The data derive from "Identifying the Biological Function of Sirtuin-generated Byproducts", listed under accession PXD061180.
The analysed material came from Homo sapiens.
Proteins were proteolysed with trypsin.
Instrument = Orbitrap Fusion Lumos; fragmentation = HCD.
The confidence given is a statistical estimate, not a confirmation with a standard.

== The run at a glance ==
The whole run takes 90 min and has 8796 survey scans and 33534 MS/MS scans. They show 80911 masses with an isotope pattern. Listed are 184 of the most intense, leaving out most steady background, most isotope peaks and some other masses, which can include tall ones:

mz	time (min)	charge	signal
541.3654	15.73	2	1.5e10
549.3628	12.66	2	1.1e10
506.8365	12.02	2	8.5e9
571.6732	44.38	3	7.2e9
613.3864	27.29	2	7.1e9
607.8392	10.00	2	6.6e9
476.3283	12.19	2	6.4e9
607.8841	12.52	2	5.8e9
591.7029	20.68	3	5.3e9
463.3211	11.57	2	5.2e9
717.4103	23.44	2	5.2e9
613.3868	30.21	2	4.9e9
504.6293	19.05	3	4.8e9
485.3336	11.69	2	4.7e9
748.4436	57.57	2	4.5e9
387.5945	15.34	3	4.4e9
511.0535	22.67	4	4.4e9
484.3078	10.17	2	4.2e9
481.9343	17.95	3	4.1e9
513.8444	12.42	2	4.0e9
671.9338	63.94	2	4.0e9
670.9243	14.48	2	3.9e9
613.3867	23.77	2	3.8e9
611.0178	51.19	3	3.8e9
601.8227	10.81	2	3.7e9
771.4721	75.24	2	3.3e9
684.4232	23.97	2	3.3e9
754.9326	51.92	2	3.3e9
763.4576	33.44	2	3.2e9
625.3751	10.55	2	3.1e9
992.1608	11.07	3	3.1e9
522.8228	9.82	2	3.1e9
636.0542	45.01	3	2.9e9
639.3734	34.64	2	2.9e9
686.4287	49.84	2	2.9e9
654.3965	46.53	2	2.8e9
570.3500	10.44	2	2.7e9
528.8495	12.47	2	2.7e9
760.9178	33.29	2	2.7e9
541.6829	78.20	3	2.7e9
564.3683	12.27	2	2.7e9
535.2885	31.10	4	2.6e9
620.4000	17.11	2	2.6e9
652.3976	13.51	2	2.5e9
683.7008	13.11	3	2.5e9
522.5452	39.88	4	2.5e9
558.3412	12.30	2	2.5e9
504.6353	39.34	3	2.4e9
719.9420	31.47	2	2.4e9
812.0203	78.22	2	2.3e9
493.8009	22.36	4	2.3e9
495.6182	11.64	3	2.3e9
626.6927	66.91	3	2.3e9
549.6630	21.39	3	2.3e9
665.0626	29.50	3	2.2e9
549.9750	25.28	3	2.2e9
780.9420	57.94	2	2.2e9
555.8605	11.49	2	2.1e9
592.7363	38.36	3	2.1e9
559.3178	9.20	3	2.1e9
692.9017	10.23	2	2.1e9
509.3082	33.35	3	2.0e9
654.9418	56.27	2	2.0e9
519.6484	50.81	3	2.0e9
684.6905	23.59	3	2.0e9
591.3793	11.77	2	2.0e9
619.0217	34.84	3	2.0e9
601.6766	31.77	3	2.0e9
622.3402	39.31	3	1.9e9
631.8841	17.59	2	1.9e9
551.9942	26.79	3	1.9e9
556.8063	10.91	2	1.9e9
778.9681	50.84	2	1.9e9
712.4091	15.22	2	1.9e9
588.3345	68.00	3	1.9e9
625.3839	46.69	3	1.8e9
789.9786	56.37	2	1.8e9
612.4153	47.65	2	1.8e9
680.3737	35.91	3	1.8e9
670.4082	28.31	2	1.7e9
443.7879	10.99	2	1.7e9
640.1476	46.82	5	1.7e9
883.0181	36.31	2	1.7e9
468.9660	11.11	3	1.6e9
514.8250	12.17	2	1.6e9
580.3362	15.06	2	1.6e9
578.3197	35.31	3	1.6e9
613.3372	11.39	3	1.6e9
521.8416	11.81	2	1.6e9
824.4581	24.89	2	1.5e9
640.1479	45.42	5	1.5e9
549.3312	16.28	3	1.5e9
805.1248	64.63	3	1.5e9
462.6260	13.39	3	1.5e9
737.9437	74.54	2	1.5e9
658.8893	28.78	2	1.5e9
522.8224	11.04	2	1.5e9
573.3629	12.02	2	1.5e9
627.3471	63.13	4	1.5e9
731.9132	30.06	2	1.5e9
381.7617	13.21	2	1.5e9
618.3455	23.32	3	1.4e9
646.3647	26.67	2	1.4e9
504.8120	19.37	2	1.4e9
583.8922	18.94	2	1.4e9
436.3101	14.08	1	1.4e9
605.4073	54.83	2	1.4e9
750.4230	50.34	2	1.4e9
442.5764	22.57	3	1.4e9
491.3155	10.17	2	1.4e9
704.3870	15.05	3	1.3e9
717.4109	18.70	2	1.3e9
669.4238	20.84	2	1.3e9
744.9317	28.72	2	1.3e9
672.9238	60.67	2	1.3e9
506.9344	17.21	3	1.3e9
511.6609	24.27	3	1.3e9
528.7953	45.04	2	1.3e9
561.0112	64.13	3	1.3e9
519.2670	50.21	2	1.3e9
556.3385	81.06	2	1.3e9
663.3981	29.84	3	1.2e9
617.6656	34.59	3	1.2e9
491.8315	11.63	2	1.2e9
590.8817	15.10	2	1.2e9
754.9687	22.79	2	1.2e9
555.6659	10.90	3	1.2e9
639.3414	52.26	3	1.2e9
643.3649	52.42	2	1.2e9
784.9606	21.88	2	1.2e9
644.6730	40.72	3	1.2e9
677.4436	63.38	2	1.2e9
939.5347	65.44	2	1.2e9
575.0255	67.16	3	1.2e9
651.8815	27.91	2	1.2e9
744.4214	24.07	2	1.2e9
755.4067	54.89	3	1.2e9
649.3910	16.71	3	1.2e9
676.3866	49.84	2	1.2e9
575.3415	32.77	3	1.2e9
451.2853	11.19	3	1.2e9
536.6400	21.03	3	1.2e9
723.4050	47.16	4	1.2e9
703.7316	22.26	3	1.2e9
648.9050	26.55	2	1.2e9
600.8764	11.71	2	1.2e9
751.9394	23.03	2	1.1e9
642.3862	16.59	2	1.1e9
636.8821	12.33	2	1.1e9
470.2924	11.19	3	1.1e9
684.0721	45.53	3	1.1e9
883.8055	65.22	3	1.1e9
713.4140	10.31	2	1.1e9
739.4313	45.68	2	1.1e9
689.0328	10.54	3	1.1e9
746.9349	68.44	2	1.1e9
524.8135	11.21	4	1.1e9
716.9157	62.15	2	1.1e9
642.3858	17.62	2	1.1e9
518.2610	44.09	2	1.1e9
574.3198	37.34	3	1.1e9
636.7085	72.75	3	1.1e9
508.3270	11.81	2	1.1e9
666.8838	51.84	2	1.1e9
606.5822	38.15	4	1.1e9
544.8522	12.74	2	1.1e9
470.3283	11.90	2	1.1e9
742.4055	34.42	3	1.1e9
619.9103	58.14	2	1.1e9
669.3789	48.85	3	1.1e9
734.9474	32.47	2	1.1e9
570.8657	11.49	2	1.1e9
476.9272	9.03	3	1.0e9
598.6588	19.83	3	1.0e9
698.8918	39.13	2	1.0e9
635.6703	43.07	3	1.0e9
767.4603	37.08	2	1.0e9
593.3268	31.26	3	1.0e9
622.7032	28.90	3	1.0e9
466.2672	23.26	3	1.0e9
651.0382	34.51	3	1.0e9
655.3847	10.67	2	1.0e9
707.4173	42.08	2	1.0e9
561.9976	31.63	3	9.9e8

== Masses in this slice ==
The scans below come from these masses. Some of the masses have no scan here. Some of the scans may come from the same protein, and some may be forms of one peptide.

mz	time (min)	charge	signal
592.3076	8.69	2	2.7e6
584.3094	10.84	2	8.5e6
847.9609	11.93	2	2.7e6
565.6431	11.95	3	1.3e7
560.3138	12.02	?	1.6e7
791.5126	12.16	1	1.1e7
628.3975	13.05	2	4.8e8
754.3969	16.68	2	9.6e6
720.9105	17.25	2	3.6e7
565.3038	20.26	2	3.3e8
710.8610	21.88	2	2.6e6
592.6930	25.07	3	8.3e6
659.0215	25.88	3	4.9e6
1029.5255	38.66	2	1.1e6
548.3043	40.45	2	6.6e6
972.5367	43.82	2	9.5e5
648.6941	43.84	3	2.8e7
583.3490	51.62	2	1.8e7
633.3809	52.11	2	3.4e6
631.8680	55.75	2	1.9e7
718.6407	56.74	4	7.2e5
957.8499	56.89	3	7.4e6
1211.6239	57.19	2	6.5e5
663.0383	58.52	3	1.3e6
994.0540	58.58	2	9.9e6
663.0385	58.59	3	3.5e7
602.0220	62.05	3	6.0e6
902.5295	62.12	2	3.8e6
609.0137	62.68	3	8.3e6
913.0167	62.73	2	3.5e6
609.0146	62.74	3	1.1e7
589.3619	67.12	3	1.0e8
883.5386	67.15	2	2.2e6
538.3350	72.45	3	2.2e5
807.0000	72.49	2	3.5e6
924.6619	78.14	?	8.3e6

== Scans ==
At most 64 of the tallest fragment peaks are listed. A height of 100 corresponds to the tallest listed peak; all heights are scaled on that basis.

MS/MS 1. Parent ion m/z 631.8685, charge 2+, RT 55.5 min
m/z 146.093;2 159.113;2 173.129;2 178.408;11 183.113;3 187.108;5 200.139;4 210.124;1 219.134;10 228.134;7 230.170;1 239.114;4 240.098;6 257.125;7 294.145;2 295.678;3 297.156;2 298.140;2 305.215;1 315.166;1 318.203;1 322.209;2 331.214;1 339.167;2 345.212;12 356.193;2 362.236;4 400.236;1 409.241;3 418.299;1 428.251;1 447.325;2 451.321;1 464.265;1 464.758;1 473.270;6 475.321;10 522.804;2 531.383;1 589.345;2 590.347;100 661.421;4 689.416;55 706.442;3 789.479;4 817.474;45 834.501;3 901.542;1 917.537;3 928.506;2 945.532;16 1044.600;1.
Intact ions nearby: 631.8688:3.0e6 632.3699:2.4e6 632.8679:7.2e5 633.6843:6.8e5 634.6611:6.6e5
Matched peaks:
219.13  y2
318.20  y3
362.24  b1
475.32  b2
590.35  b3
689.42  b4
817.47  b5
945.53  b6
1044.60  b7
428.25  y4-H2O
928.51  b6-NH3
447.33  a2
661.42  a4
789.48  a5
917.54  a6
159.11  internal VS-CO
187.11  internal VS
200.14  internal VQ-CO
228.13  internal VQ
257.13  internal QQ
297.16  internal QVS-H2O
315.17  internal QVS
356.19  internal VQQ
305.22  intact tag
Putative peptide: (tmtpro)-GIDVQQVSL [0.99]

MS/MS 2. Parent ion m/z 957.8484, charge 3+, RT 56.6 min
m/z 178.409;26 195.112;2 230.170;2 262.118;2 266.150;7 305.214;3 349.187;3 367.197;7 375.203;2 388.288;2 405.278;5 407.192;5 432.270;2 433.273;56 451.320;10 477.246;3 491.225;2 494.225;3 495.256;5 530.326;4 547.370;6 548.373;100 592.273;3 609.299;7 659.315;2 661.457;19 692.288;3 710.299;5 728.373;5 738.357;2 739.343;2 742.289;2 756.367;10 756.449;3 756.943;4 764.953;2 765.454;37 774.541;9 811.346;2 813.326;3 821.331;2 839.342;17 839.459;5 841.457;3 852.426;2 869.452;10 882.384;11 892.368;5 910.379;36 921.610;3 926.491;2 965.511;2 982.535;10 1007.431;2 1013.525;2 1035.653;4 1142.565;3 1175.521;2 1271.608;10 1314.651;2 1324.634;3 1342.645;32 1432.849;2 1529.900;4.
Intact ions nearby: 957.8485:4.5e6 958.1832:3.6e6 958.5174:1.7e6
Matched peaks:
451.32  y1
548.37  y2
661.46  y3
774.54  y4
921.61  y5
1035.65  y6
1432.85  y10
1529.90  y11
765.45  y11++
433.27  b1
530.33  b2
839.46  b5
926.49  b6
1013.53  b7
1142.57  b8
1271.61  b9
1342.65  b10
756.45  y11-H2O++
756.94  y11-NH3++
1324.63  b10-H2O
405.28  a1
1314.65  a10
195.11  internal PP
262.12  internal NF
266.15  internal APP
367.20  internal PPAT
375.20  internal NFI
407.19  internal PPPD
491.23  internal TQNF
494.23  internal PPPDS
495.26  internal PPATQ
609.30  internal PPATQN
659.32  internal PATQNF
305.21  intact tag
Putative peptide: (tmtpro)-QPPPDSSEEAPPATQNFIIPK(tmtpro) [0.99]

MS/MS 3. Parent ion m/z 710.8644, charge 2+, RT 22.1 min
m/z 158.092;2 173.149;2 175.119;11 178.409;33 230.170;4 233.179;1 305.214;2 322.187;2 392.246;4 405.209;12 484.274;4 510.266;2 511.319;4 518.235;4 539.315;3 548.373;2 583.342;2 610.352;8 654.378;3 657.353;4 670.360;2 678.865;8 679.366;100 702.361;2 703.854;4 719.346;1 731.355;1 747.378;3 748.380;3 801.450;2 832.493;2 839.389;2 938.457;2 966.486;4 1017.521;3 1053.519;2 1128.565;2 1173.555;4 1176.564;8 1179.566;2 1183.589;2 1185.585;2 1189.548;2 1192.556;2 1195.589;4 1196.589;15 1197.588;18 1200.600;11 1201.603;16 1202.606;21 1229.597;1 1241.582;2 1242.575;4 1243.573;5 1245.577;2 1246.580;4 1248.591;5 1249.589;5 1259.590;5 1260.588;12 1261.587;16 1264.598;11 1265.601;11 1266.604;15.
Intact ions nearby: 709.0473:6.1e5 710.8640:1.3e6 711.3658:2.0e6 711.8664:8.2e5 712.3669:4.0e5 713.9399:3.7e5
Matched peaks:
175.12  y1
322.19  y2
510.27  y4
392.25  b1
539.32  b2
610.35  b3
158.09  y1-NH3
747.38  y7-CH4SO
511.32  a2
678.87  prec-CH4SO++
305.21  intact tag
Putative peptide: (tmtpro)-SFAPGM(ox)STFR [0.90]

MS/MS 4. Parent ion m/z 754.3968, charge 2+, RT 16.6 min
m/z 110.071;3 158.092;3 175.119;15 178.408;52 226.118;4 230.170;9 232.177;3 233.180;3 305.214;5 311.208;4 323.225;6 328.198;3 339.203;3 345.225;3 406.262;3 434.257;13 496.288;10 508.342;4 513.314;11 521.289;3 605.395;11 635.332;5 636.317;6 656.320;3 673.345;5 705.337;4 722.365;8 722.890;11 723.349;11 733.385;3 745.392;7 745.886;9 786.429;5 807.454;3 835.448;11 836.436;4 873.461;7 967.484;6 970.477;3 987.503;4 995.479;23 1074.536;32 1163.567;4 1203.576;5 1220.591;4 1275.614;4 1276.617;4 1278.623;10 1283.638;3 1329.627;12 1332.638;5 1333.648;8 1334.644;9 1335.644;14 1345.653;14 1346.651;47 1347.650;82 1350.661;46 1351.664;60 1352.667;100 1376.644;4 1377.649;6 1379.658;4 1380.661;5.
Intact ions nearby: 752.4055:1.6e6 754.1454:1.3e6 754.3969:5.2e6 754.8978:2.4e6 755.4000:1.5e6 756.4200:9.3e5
Matched peaks:
175.12  y1
345.23  y3
513.31  y5
673.35  y6
786.43  y7
873.46  y8
987.50  y9
1074.54  y10
434.26  b1
521.29  b2
635.33  b3
722.37  b4
835.45  b5
995.48  b6
1163.57  b8
1220.59  b9
158.09  y1-NH3
328.20  y3-NH3
496.29  y5-NH3
656.32  y6-NH3
970.48  y9-NH3
705.34  b4-NH3
406.26  a1
807.45  a5
967.48  a6
745.39  prec-H2O++
745.89  prec-NH3++
226.12  internal PAG
339.20  internal PAGI
305.21  intact tag
Putative peptide: (tmtpro)-ESNSLC(cam)PAGIR [0.99]

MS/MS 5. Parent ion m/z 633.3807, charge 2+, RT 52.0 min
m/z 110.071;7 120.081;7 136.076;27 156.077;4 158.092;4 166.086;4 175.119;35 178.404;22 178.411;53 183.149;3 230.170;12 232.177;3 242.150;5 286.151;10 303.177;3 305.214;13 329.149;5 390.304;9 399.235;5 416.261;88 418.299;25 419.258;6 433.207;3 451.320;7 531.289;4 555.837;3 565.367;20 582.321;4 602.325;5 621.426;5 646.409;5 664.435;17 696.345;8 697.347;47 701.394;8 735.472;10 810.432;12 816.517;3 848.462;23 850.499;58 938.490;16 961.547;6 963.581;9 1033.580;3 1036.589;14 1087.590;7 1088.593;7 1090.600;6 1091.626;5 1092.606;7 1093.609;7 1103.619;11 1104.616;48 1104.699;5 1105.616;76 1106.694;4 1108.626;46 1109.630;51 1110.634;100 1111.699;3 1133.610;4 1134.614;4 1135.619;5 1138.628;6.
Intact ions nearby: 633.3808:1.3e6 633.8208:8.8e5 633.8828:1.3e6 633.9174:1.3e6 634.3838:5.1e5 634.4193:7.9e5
Matched peaks:
175.12  y1
303.18  y2
416.26  y3
531.29  y4
602.33  y5
701.39  y6
848.46  y7
418.30  b1
565.37  b2
664.44  b3
735.47  b4
850.50  b5
963.58  b6
158.09  y1-NH3
286.15  y2-NH3
399.24  y3-NH3
390.30  a1
433.21  internal FVAD
120.08  imm(F)
305.21  intact tag
Putative peptide: (tmtpro)-LFVADLQR [0.99]

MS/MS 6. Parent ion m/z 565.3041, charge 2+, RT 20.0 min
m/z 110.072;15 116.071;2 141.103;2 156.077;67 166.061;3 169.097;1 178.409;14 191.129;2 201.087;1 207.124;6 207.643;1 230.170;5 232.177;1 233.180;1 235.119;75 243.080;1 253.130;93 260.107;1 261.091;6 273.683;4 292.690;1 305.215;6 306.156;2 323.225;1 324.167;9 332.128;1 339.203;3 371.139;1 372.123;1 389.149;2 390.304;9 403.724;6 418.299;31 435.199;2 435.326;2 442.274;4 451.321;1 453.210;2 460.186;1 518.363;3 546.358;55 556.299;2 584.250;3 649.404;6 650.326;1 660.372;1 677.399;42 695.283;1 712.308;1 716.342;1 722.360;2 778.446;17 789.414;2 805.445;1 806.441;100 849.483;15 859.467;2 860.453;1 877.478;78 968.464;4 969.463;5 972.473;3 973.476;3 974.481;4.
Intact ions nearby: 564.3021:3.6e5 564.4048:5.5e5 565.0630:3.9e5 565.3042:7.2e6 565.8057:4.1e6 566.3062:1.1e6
Matched peaks:
156.08  y1
253.13  y2
324.17  y3
453.21  y4
584.25  y5
712.31  y6
418.30  b1
546.36  b2
677.40  b3
806.44  b4
877.48  b5
235.12  y2-H2O
306.16  y3-H2O
435.20  y4-H2O
695.28  y6-NH3
660.37  b3-NH3
789.41  b4-NH3
859.47  b5-H2O
860.45  b5-NH3
390.30  a1
518.36  a2
649.40  a3
778.45  a4
849.48  a5
556.30  prec-H2O++
141.10  internal AP-CO
169.10  internal AP
201.09  internal EA
243.08  internal ME-H2O
260.11  internal QM
261.09  internal ME
332.13  internal MEA
371.14  internal QME-H2O
389.15  internal QME
460.19  internal QMEA
110.07  imm(H)
305.22  intact tag
Putative peptide: (tmtpro)-LQMEAPH [0.99]

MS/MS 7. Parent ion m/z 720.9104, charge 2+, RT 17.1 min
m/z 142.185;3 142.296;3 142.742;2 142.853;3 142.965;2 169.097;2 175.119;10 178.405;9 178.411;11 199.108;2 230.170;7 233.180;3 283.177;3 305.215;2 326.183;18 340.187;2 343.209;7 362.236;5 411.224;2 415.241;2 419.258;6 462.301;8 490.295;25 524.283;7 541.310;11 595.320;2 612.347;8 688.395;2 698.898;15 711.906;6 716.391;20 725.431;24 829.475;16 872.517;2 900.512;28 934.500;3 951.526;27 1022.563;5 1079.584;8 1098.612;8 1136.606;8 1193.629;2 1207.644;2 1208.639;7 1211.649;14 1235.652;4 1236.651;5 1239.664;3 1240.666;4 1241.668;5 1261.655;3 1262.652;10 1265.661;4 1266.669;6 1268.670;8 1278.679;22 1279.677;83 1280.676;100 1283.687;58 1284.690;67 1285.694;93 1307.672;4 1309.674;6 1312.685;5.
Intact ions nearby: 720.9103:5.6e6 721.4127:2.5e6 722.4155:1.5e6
Matched peaks:
175.12  y1
343.21  y3
541.31  y5
612.35  y6
725.43  y7
951.53  y9
1022.56  y10
1079.58  y11
362.24  b1
419.26  b2
490.30  b3
716.39  b5
829.48  b6
900.51  b7
1098.61  b9
326.18  y3-NH3
524.28  y5-NH3
595.32  y6-NH3
934.50  y9-NH3
462.30  a3
688.40  a5
872.52  a7
711.91  prec-H2O++
340.19  internal PEL
411.22  internal APEL
305.22  intact tag
Putative peptide: (tmtpro)-GGAPELAPTPAR [0.99]

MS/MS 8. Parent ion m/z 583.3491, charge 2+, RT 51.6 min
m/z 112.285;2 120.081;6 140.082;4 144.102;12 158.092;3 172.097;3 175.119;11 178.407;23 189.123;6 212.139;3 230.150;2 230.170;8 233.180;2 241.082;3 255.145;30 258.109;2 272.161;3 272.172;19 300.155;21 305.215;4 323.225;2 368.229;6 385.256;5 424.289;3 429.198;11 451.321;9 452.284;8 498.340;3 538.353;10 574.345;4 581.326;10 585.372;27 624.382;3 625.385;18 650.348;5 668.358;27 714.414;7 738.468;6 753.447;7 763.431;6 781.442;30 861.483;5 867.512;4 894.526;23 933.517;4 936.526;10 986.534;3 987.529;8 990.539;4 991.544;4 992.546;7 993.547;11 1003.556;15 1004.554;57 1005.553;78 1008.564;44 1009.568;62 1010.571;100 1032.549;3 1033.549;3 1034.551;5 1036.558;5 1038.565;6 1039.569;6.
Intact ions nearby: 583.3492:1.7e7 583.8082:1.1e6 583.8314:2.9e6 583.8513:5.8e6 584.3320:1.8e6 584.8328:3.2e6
Matched peaks:
175.12  y1
272.17  y2
385.26  y3
498.34  y4
585.37  y5
714.41  y6
452.28  b1
581.33  b2
668.36  b3
781.44  b4
894.53  b5
158.09  y1-NH3
255.15  y2-NH3
368.23  y3-NH3
650.35  b3-H2O
763.43  b4-H2O
424.29  a1
753.45  a4
574.35  prec-H2O++
120.08  imm(F)
305.22  intact tag
Putative peptide: (tmtpro)-FESILPR [0.99]

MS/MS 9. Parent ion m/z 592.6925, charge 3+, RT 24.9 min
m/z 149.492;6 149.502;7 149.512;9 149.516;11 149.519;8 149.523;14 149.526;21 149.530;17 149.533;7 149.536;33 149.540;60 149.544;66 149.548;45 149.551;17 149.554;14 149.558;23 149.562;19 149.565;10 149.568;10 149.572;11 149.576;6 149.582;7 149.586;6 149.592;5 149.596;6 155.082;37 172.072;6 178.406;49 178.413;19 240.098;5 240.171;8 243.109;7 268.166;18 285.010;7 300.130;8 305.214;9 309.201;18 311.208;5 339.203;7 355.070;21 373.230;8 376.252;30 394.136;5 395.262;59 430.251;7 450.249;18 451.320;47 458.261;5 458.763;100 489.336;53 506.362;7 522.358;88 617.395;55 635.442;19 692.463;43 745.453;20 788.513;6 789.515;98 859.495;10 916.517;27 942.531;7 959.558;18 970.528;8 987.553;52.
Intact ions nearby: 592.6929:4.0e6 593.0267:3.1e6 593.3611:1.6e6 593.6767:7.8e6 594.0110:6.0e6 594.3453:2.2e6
Matched peaks:
451.32  y1
522.36  y2
635.44  y3
692.46  y4
789.52  y5
395.26  y5++
376.25  b1
489.34  b2
617.40  b3
745.45  b4
859.50  b5
916.52  b6
987.55  b7
970.53  b7-NH3
959.56  a7
155.08  internal PG
172.07  internal NG
243.11  internal QN
268.17  internal PGI
300.13  internal QNG
339.20  internal APGI
305.21  intact tag
Putative peptide: (tmtpro)-ALQQNGAPGIAK(tmtpro) [0.99]

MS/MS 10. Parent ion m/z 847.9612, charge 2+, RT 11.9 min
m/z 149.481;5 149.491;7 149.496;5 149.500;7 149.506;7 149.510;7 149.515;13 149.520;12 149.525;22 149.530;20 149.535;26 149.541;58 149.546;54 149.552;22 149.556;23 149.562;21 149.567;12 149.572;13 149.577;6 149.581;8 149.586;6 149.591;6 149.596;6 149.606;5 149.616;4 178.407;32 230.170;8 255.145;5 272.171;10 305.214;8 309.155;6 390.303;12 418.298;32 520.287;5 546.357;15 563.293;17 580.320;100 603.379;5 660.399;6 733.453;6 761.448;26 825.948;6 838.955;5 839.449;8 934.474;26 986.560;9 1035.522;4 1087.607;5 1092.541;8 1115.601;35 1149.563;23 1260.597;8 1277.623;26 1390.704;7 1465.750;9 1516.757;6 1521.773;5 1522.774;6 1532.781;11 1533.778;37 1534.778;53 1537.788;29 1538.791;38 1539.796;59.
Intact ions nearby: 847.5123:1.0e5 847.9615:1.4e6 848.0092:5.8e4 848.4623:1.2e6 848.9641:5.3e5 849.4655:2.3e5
Matched peaks:
272.17  y2
580.32  y5
934.47  y8
1035.52  y9
1092.54  y10
1149.56  y11
1277.62  y12
418.30  b1
546.36  b2
603.38  b3
660.40  b4
761.45  b5
986.56  b7
1115.60  b8
255.15  y2-NH3
563.29  y5-NH3
1260.60  y12-NH3
390.30  a1
733.45  a5
1087.61  a8
838.96  prec-H2O++
839.45  prec-NH3++
309.16  internal PPN
305.21  intact tag
Putative peptide: (tmtpro)-LQGGTPQEPPNPR [0.99]

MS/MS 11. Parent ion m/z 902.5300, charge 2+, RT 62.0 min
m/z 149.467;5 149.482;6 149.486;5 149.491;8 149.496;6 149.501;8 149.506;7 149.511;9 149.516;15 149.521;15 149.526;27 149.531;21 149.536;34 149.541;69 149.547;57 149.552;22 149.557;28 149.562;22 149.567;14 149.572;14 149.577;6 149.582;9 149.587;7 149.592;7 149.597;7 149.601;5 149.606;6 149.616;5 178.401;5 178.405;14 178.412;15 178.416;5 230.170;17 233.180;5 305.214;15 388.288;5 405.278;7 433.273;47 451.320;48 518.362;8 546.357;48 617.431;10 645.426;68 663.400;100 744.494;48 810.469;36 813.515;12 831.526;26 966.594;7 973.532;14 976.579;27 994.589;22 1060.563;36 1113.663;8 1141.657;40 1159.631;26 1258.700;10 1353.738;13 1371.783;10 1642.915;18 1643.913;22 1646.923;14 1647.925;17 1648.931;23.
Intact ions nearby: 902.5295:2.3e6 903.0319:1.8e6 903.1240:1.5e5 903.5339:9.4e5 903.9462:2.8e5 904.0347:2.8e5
Matched peaks:
451.32  y1
663.40  y3
810.47  y4
973.53  y5
1060.56  y6
1159.63  y7
1258.70  y8
1371.78  y9
433.27  b1
546.36  b2
645.43  b3
744.49  b4
831.53  b5
994.59  b6
1141.66  b7
1353.74  b9
813.52  b5-H2O
976.58  b6-H2O
405.28  a1
518.36  a2
617.43  a3
966.59  a6
1113.66  a7
305.21  intact tag
Putative peptide: (tmtpro)-QLVVSYFPDK(tmtpro) [0.99]

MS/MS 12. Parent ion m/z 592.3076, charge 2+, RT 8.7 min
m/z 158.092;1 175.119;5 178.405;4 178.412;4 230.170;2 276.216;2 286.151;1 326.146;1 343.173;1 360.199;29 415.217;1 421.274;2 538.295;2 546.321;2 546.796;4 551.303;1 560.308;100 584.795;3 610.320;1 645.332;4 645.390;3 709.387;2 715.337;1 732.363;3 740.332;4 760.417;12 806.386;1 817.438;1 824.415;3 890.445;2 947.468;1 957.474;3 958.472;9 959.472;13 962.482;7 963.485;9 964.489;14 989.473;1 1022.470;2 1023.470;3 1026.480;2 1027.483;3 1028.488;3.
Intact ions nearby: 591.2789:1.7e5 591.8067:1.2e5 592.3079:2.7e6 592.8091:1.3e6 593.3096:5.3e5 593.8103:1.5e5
Matched peaks:
175.12  y1
360.20  y3
645.33  y6
732.36  y7
610.32  b3
709.39  b4
824.42  b5
158.09  y1-NH3
286.15  y2-NH3
343.17  y3-NH3
715.34  y7-NH3
546.32  b3-CH4SO
645.39  b4-CH4SO
760.42  b5-CH4SO
817.44  b6-CH4SO
560.31  prec-CH4SO++
Putative peptide: (tmtpro)-M(ox)SAVDGQR [0.99]

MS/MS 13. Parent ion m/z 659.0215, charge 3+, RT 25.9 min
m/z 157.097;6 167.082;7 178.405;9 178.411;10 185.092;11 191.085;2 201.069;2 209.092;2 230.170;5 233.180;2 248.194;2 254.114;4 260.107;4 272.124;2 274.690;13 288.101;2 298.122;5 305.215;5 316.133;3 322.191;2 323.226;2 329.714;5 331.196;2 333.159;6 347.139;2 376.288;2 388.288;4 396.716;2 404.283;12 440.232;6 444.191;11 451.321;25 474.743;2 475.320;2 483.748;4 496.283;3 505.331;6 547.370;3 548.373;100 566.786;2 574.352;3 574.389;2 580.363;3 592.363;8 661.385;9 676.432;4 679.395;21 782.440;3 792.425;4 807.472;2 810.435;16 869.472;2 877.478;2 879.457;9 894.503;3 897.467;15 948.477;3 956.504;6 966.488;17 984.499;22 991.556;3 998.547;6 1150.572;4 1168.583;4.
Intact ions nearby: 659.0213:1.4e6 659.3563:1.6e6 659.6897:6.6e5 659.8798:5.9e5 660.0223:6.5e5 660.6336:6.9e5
Matched peaks:
451.32  y1
548.37  y2
274.69  y2++
676.43  y3
807.47  y4
894.50  y5
991.56  y6
496.28  y6++
404.28  b1
505.33  b2
592.36  b3
679.40  b4
810.44  b5
897.47  b6
984.50  b7
1168.58  b9
877.48  y5-NH3
574.35  b3-H2O
661.39  b4-H2O
792.43  b5-H2O
879.46  b6-H2O
966.49  b7-H2O
1150.57  b9-H2O
376.29  a1
782.44  a5
869.47  a6
956.50  a7
157.10  internal SP-CO
167.08  internal SP-H2O
185.09  internal SP
254.11  internal SSP-H2O
260.11  internal MQ
272.12  internal SSP
298.12  internal PSM-H2O
316.13  internal PSM
347.14  internal SMQ
444.19  internal PSMQ
305.22  intact tag
Putative peptide: (tmtpro)-VTSSMSSPSMQPK(tmtpro) [0.99]

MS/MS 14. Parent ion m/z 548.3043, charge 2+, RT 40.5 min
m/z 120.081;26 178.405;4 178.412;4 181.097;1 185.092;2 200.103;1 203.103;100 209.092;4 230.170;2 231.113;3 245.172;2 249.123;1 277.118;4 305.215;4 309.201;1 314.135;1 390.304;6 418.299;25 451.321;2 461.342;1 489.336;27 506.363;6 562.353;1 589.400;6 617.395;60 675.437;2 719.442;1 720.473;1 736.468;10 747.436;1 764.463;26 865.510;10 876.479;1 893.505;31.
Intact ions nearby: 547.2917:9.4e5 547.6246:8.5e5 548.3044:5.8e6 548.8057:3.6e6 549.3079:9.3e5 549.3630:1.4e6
Matched peaks:
203.10  y2
418.30  b1
489.34  b2
617.40  b3
764.46  b4
893.51  b5
185.09  y2-H2O
314.14  y3-H2O
747.44  b4-NH3
876.48  b5-NH3
390.30  a1
461.34  a2
589.40  a3
736.47  a4
865.51  a5
200.10  internal AQ
249.12  internal FE-CO
277.12  internal FE
120.08  imm(F)
305.22  intact tag
Putative peptide: (tmtpro)-LAQFEPS [0.95]

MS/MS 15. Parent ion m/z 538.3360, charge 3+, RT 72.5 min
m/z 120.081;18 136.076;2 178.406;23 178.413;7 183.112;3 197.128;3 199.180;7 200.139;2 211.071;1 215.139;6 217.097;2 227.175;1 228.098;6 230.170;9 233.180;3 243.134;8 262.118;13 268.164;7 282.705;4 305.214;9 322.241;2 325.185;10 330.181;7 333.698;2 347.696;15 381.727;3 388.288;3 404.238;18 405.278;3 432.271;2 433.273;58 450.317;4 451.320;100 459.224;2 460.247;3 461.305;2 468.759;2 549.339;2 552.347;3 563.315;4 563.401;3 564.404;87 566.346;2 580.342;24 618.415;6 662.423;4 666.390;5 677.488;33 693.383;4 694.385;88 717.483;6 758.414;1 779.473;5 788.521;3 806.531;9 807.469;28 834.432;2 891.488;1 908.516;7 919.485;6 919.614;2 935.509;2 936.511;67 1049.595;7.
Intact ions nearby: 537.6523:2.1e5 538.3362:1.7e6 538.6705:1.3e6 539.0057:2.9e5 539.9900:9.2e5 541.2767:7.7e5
Matched peaks:
451.32  y1
564.40  y2
282.71  y2++
677.49  y3
806.53  y4
919.61  y5
433.27  b1
580.34  b2
694.39  b3
807.47  b4
936.51  b5
1049.60  b6
788.52  y4-H2O
563.32  b2-NH3
919.49  b5-NH3
405.28  a1
552.35  a2
666.39  a3
779.47  a4
908.52  a5
199.18  internal II-CO
215.14  internal LE-CO
227.18  internal II
243.13  internal LE
262.12  internal FN
120.08  imm(F)
305.21  intact tag
Putative peptide: (tmtpro)-QFNLEIIK(tmtpro) [0.99]

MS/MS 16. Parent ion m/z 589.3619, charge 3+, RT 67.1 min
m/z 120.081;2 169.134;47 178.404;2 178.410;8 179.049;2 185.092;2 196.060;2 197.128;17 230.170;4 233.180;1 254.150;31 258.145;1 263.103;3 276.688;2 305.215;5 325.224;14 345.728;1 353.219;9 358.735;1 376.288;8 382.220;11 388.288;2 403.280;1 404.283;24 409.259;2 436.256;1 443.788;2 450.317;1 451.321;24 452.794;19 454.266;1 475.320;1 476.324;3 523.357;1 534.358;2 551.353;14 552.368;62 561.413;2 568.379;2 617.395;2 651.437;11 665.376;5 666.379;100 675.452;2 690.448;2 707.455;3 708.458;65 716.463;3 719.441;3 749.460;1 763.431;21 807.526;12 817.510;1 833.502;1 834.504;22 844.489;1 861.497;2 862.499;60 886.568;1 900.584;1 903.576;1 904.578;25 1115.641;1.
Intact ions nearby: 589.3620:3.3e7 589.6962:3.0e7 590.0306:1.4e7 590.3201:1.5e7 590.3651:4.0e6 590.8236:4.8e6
Matched peaks:
451.32  y1
552.37  y2
276.69  y2++
651.44  y3
708.46  y4
807.53  y5
904.58  y6
452.79  y6++
404.28  b1
551.35  b2
666.38  b3
763.43  b4
862.50  b5
1115.64  b8
534.36  y2-H2O
690.45  y4-H2O
345.73  y4-H2O++
886.57  y6-H2O
443.79  y6-H2O++
844.49  b5-H2O
376.29  a1
523.36  a2
834.50  a5
169.13  internal PV-CO
197.13  internal PV
254.15  internal PVG
258.15  internal GVT
263.10  internal FD
353.22  internal VPVG
454.27  internal PVGVT
120.08  imm(F)
305.22  intact tag
Putative peptide: (tmtpro)-VFDPVPVGVTK(tmtpro) [0.99]

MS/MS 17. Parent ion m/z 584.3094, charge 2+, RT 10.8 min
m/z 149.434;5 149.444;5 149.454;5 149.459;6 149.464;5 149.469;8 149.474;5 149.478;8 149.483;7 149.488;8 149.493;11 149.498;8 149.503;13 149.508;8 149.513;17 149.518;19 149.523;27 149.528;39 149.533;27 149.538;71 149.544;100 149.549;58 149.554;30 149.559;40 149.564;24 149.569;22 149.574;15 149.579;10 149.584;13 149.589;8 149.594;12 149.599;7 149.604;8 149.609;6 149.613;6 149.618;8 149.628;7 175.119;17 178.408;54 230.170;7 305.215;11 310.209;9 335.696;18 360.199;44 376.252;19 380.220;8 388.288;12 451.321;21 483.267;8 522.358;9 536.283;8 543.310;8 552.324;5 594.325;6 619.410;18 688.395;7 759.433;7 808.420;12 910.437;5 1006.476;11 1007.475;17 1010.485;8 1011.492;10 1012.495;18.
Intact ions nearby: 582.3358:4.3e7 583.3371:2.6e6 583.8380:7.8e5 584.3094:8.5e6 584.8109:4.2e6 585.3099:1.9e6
Relative to scan 12, this peptide measures about 16.00 Da lighter. Recurring here: scan 12's y1 and y3. Shifted by that mass: that scan's b3 to 594.33, b5 to 808.42.
Matched peaks:
175.12  y1
360.20  y3
594.33  b3
808.42  b5
305.22  intact tag
Putative peptide: (tmtpro)-MSAVDGQR [0.80]

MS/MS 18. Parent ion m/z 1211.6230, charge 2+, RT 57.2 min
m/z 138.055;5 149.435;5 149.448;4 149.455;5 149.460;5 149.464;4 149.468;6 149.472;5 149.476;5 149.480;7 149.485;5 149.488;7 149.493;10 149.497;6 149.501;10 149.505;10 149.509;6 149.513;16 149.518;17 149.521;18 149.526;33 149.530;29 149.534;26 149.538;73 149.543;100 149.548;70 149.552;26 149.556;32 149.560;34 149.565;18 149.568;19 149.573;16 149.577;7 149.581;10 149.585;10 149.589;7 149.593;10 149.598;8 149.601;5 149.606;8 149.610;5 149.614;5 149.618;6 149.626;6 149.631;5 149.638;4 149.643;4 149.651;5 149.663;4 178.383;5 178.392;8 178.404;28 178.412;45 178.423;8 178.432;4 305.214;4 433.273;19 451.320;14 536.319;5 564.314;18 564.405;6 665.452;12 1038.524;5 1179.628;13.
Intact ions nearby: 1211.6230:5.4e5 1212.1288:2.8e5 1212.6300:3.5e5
Matched peaks:
451.32  y1
564.41  y2
665.45  y3
433.27  b1
564.31  b2
1038.52  b6
536.32  a2
1179.63  prec-CH4SO++
305.21  intact tag
Putative peptide: (tmtpro)-QMPFTEM(ox)SEENITIK(tmtpro) [0.90]

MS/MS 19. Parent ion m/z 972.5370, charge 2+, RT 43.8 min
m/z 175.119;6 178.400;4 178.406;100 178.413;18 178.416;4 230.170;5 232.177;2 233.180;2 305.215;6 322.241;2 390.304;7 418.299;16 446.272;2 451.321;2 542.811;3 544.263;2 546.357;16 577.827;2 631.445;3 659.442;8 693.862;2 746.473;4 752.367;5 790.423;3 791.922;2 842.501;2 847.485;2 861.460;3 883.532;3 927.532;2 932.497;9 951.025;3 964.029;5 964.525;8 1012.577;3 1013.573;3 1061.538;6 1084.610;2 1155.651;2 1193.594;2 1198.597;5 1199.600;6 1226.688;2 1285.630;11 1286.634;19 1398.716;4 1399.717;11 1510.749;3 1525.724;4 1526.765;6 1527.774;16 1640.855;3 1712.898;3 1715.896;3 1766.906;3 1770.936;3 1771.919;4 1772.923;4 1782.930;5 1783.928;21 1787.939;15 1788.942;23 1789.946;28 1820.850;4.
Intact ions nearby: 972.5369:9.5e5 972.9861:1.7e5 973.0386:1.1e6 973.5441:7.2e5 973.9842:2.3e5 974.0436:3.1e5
Matched peaks:
175.12  y1
446.27  y4
790.42  y7
861.46  y8
932.50  y9
1061.54  y10
1198.60  y11
1285.63  y12
1398.72  y13
1526.77  y14
418.30  b1
546.36  b2
659.44  b3
746.47  b4
883.53  b5
1012.58  b6
577.83  b8++
390.30  a1
631.45  a3
964.03  prec-NH3++
305.22  intact tag
964.53  prec-NH3++ isotope
1013.57  b6 isotope
1199.60  y11 isotope
Putative peptide: (tmtpro)-LQISHEAAAC(cam)ITGLR [0.99]

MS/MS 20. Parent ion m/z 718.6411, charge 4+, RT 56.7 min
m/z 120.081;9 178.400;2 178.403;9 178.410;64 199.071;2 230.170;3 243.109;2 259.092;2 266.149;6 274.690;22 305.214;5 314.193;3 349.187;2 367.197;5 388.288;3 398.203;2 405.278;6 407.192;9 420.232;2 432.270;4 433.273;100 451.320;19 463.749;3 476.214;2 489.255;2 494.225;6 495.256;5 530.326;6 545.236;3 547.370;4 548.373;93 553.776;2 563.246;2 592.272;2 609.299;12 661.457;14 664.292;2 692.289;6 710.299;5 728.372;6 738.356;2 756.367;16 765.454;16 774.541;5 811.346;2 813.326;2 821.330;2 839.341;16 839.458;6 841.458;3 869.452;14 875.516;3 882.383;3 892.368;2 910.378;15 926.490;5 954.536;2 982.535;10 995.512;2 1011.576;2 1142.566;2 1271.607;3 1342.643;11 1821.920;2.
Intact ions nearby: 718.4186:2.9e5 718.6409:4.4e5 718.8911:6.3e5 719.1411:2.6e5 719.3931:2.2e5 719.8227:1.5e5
The same neutral mass as scan 2, at another charge and at about the same time. Recurring here: that scan's b8, b9, b10, y1, y2, y3, y4 and y11++.
Matched peaks:
451.32  y1
548.37  y2
274.69  y2++
661.46  y3
774.54  y4
765.45  y11++
433.27  b1
530.33  b2
839.46  b5
926.49  b6
1142.57  b8
1271.61  b9
1342.64  b10
995.51  b7-H2O
405.28  a1
243.11  internal QN
259.09  internal EE
266.15  internal APP
367.20  internal PPAT
398.20  internal PATQ
407.19  internal PPPD
494.23  internal PPPDS
495.26  internal PPATQ
609.30  internal PPATQN
120.08  imm(F)
305.21  intact tag
Putative peptide: (tmtpro)-QPPPDSSEEAPPATQNFIIPK(tmtpro) [0.99]

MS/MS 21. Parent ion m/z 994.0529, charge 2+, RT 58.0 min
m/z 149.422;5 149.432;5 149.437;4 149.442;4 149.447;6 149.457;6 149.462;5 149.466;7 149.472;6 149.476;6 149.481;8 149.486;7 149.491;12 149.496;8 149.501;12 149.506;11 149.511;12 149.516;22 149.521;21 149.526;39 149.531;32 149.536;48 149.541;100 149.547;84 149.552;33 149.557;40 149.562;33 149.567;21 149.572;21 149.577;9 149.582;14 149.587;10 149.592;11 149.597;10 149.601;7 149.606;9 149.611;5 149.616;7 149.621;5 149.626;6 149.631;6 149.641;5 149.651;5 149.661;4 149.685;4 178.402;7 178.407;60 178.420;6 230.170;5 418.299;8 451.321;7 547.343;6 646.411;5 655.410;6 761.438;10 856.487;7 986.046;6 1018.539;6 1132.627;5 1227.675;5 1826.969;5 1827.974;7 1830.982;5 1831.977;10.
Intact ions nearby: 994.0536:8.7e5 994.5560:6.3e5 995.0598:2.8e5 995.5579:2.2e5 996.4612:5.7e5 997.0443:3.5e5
Matched peaks:
451.32  y1
655.41  y3
856.49  y5
418.30  b1
547.34  b2
646.41  b3
761.44  b4
1018.54  b6
Putative peptide: (tmtpro)-LEVDQELSNGFK(tmtpro) [0.90]

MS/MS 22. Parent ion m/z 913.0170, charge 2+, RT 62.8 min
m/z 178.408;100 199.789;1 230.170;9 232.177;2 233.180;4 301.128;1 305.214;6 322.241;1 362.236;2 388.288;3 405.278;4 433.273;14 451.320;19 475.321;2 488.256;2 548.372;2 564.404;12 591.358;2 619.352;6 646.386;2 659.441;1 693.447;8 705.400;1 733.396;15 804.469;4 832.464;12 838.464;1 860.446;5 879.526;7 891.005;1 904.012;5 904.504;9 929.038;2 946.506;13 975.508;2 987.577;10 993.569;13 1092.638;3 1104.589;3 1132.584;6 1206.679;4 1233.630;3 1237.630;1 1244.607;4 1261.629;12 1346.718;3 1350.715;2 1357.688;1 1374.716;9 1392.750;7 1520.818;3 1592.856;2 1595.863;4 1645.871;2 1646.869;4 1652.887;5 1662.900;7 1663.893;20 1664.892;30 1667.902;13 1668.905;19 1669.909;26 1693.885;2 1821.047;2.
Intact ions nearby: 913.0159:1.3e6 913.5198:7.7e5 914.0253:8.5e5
Matched peaks:
451.32  y1
564.40  y2
693.45  y3
879.53  y4
993.57  y5
1092.64  y6
1206.68  y7
1392.75  y8
433.27  b1
619.35  b2
733.40  b3
832.46  b4
946.51  b5
1132.58  b6
1261.63  b7
1374.72  b8
1244.61  b7-NH3
1357.69  b8-NH3
405.28  a1
591.36  a2
705.40  a3
804.47  a4
1104.59  a6
1233.63  a7
1346.72  a8
904.01  prec-H2O++
904.50  prec-NH3++
305.21  intact tag
Putative peptide: (tmtpro)-QWNVNWEIK(tmtpro) [0.99]

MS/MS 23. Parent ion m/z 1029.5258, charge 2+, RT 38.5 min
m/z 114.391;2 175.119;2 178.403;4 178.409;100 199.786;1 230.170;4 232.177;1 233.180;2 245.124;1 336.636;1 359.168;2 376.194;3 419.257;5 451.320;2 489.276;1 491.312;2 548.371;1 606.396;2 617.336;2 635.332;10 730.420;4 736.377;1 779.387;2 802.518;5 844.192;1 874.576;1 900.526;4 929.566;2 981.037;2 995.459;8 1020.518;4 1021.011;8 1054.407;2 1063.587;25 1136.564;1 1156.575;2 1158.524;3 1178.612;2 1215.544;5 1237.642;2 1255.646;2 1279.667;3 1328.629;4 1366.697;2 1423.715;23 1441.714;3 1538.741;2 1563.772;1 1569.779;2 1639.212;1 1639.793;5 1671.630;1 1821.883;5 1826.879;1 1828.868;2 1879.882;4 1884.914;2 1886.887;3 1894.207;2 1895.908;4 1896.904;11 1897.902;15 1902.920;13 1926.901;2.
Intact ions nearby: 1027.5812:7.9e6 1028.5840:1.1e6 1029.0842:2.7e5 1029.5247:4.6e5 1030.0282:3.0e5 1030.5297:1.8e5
Matched peaks:
175.12  y1
376.19  y3
489.28  y4
617.34  y5
730.42  y6
900.53  y8
1063.59  y9
1178.61  y10
1279.67  y11
1366.70  y12
1423.72  y13
1538.74  y14
1639.79  y15
419.26  b1
635.33  b3
779.39  b5
995.46  b7
1158.52  b8
1215.54  b9
1328.63  b10
1441.71  b11
1569.78  b12
245.12  y2-NH3
359.17  y3-NH3
1020.52  prec-H2O++
1021.01  prec-NH3++
Putative peptide: (tmtpro)-NTDGSTDYGILQINSR [0.99]

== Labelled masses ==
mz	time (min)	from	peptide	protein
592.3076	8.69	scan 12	(tmtpro)-M(ox)SAVDGQR	MSH2
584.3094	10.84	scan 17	(tmtpro)-MSAVDGQR (uncertain)	MSH2, if the peptide is right
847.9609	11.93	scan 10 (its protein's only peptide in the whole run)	(tmtpro)-LQGGTPQEPPNPR	KLC2 (rests on one peptide)
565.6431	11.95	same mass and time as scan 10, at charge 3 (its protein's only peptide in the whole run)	(tmtpro)-LQGGTPQEPPNPR	KLC2 (rests on one peptide)
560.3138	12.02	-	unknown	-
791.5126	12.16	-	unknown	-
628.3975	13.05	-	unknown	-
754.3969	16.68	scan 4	(tmtpro)-ESNSLC(cam)PAGIR	USP24
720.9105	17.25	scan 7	(tmtpro)-GGAPELAPTPAR	SPRY4
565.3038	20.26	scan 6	(tmtpro)-LQMEAPH	EIF4A1
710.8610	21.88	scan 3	(tmtpro)-SFAPGM(ox)STFR	USP24
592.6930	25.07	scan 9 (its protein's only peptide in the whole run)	(tmtpro)-ALQQNGAPGIAK(tmtpro)	ELOVL1 (rests on one peptide)
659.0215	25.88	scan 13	(tmtpro)-VTSSMSSPSMQPK(tmtpro)	PPFIA1
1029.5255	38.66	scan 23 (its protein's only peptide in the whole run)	(tmtpro)-NTDGSTDYGILQINSR	LYZ of Gallus gallus, a contaminant (rests on one peptide)
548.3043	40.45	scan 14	(tmtpro)-LAQFEPS	DHX9
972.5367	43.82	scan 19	(tmtpro)-LQISHEAAAC(cam)ITGLR	DHX9
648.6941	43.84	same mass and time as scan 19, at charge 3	(tmtpro)-LQISHEAAAC(cam)ITGLR	DHX9
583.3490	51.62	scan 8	(tmtpro)-FESILPR	DHX9
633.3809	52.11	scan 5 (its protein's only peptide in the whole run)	(tmtpro)-LFVADLQR	KAT2A (rests on one peptide)
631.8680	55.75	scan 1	(tmtpro)-GIDVQQVSL	EIF4A1 (or a close relative)
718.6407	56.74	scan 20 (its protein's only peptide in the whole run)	(tmtpro)-QPPPDSSEEAPPATQNFIIPK(tmtpro)	PTPA (rests on one peptide)
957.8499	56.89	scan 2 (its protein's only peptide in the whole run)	(tmtpro)-QPPPDSSEEAPPATQNFIIPK(tmtpro)	PTPA (rests on one peptide)
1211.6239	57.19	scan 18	(tmtpro)-QMPFTEM(ox)SEENITIK(tmtpro)	MSH2
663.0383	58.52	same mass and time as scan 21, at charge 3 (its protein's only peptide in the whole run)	(tmtpro)-LEVDQELSNGFK(tmtpro)	TOR1AIP1 (rests on one peptide)
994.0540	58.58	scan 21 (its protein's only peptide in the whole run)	(tmtpro)-LEVDQELSNGFK(tmtpro)	TOR1AIP1 (rests on one peptide)
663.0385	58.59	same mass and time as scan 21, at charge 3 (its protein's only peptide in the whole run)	(tmtpro)-LEVDQELSNGFK(tmtpro)	TOR1AIP1 (rests on one peptide)
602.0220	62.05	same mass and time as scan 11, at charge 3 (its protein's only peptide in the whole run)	(tmtpro)-QLVVSYFPDK(tmtpro)	TMEM41A (rests on one peptide)
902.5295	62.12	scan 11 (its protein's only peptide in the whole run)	(tmtpro)-QLVVSYFPDK(tmtpro)	TMEM41A (rests on one peptide)
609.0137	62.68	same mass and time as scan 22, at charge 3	(tmtpro)-QWNVNWEIK(tmtpro)	FERMT2
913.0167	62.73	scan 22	(tmtpro)-QWNVNWEIK(tmtpro)	FERMT2
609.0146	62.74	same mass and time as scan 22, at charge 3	(tmtpro)-QWNVNWEIK(tmtpro)	FERMT2
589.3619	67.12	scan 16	(tmtpro)-VFDPVPVGVTK(tmtpro)	DHX9
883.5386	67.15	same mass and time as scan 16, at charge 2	(tmtpro)-VFDPVPVGVTK(tmtpro)	DHX9
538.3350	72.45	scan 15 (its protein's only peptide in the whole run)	(tmtpro)-QFNLEIIK(tmtpro)	FRYL (rests on one peptide)
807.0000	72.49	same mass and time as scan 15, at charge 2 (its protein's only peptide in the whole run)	(tmtpro)-QFNLEIIK(tmtpro)	FRYL (rests on one peptide)
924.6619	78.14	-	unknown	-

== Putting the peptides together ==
- Scans 1 and 6: 2 peptides of Eukaryotic initiation factor 4A-I (EIF4A1, P60842). These scans cover residues 147-153 and 335-343 of its 406 residues. 1 of the peptides could also come from a close relative.
- Scans 3 and 4: 2 peptides of Ubiquitin carboxyl-terminal hydrolase 24 (USP24, Q9UPU5). These scans cover residues 1164-1173 and 1357-1367 of its 2620 residues.
- Scans 8, 14, 16 and 19: 4 peptides of ATP-dependent RNA helicase A (DHX9, Q08211). These scans cover residues 315-321, 475-481, 698-708 and 1090-1104 of its 1270 residues.
- Scans 12 and 18: 2 peptides of DNA mismatch repair protein Msh2 (MSH2, P43246). These scans cover residues 152-159 and 893-907 of its 934 residues. Scan 17 may belong here too.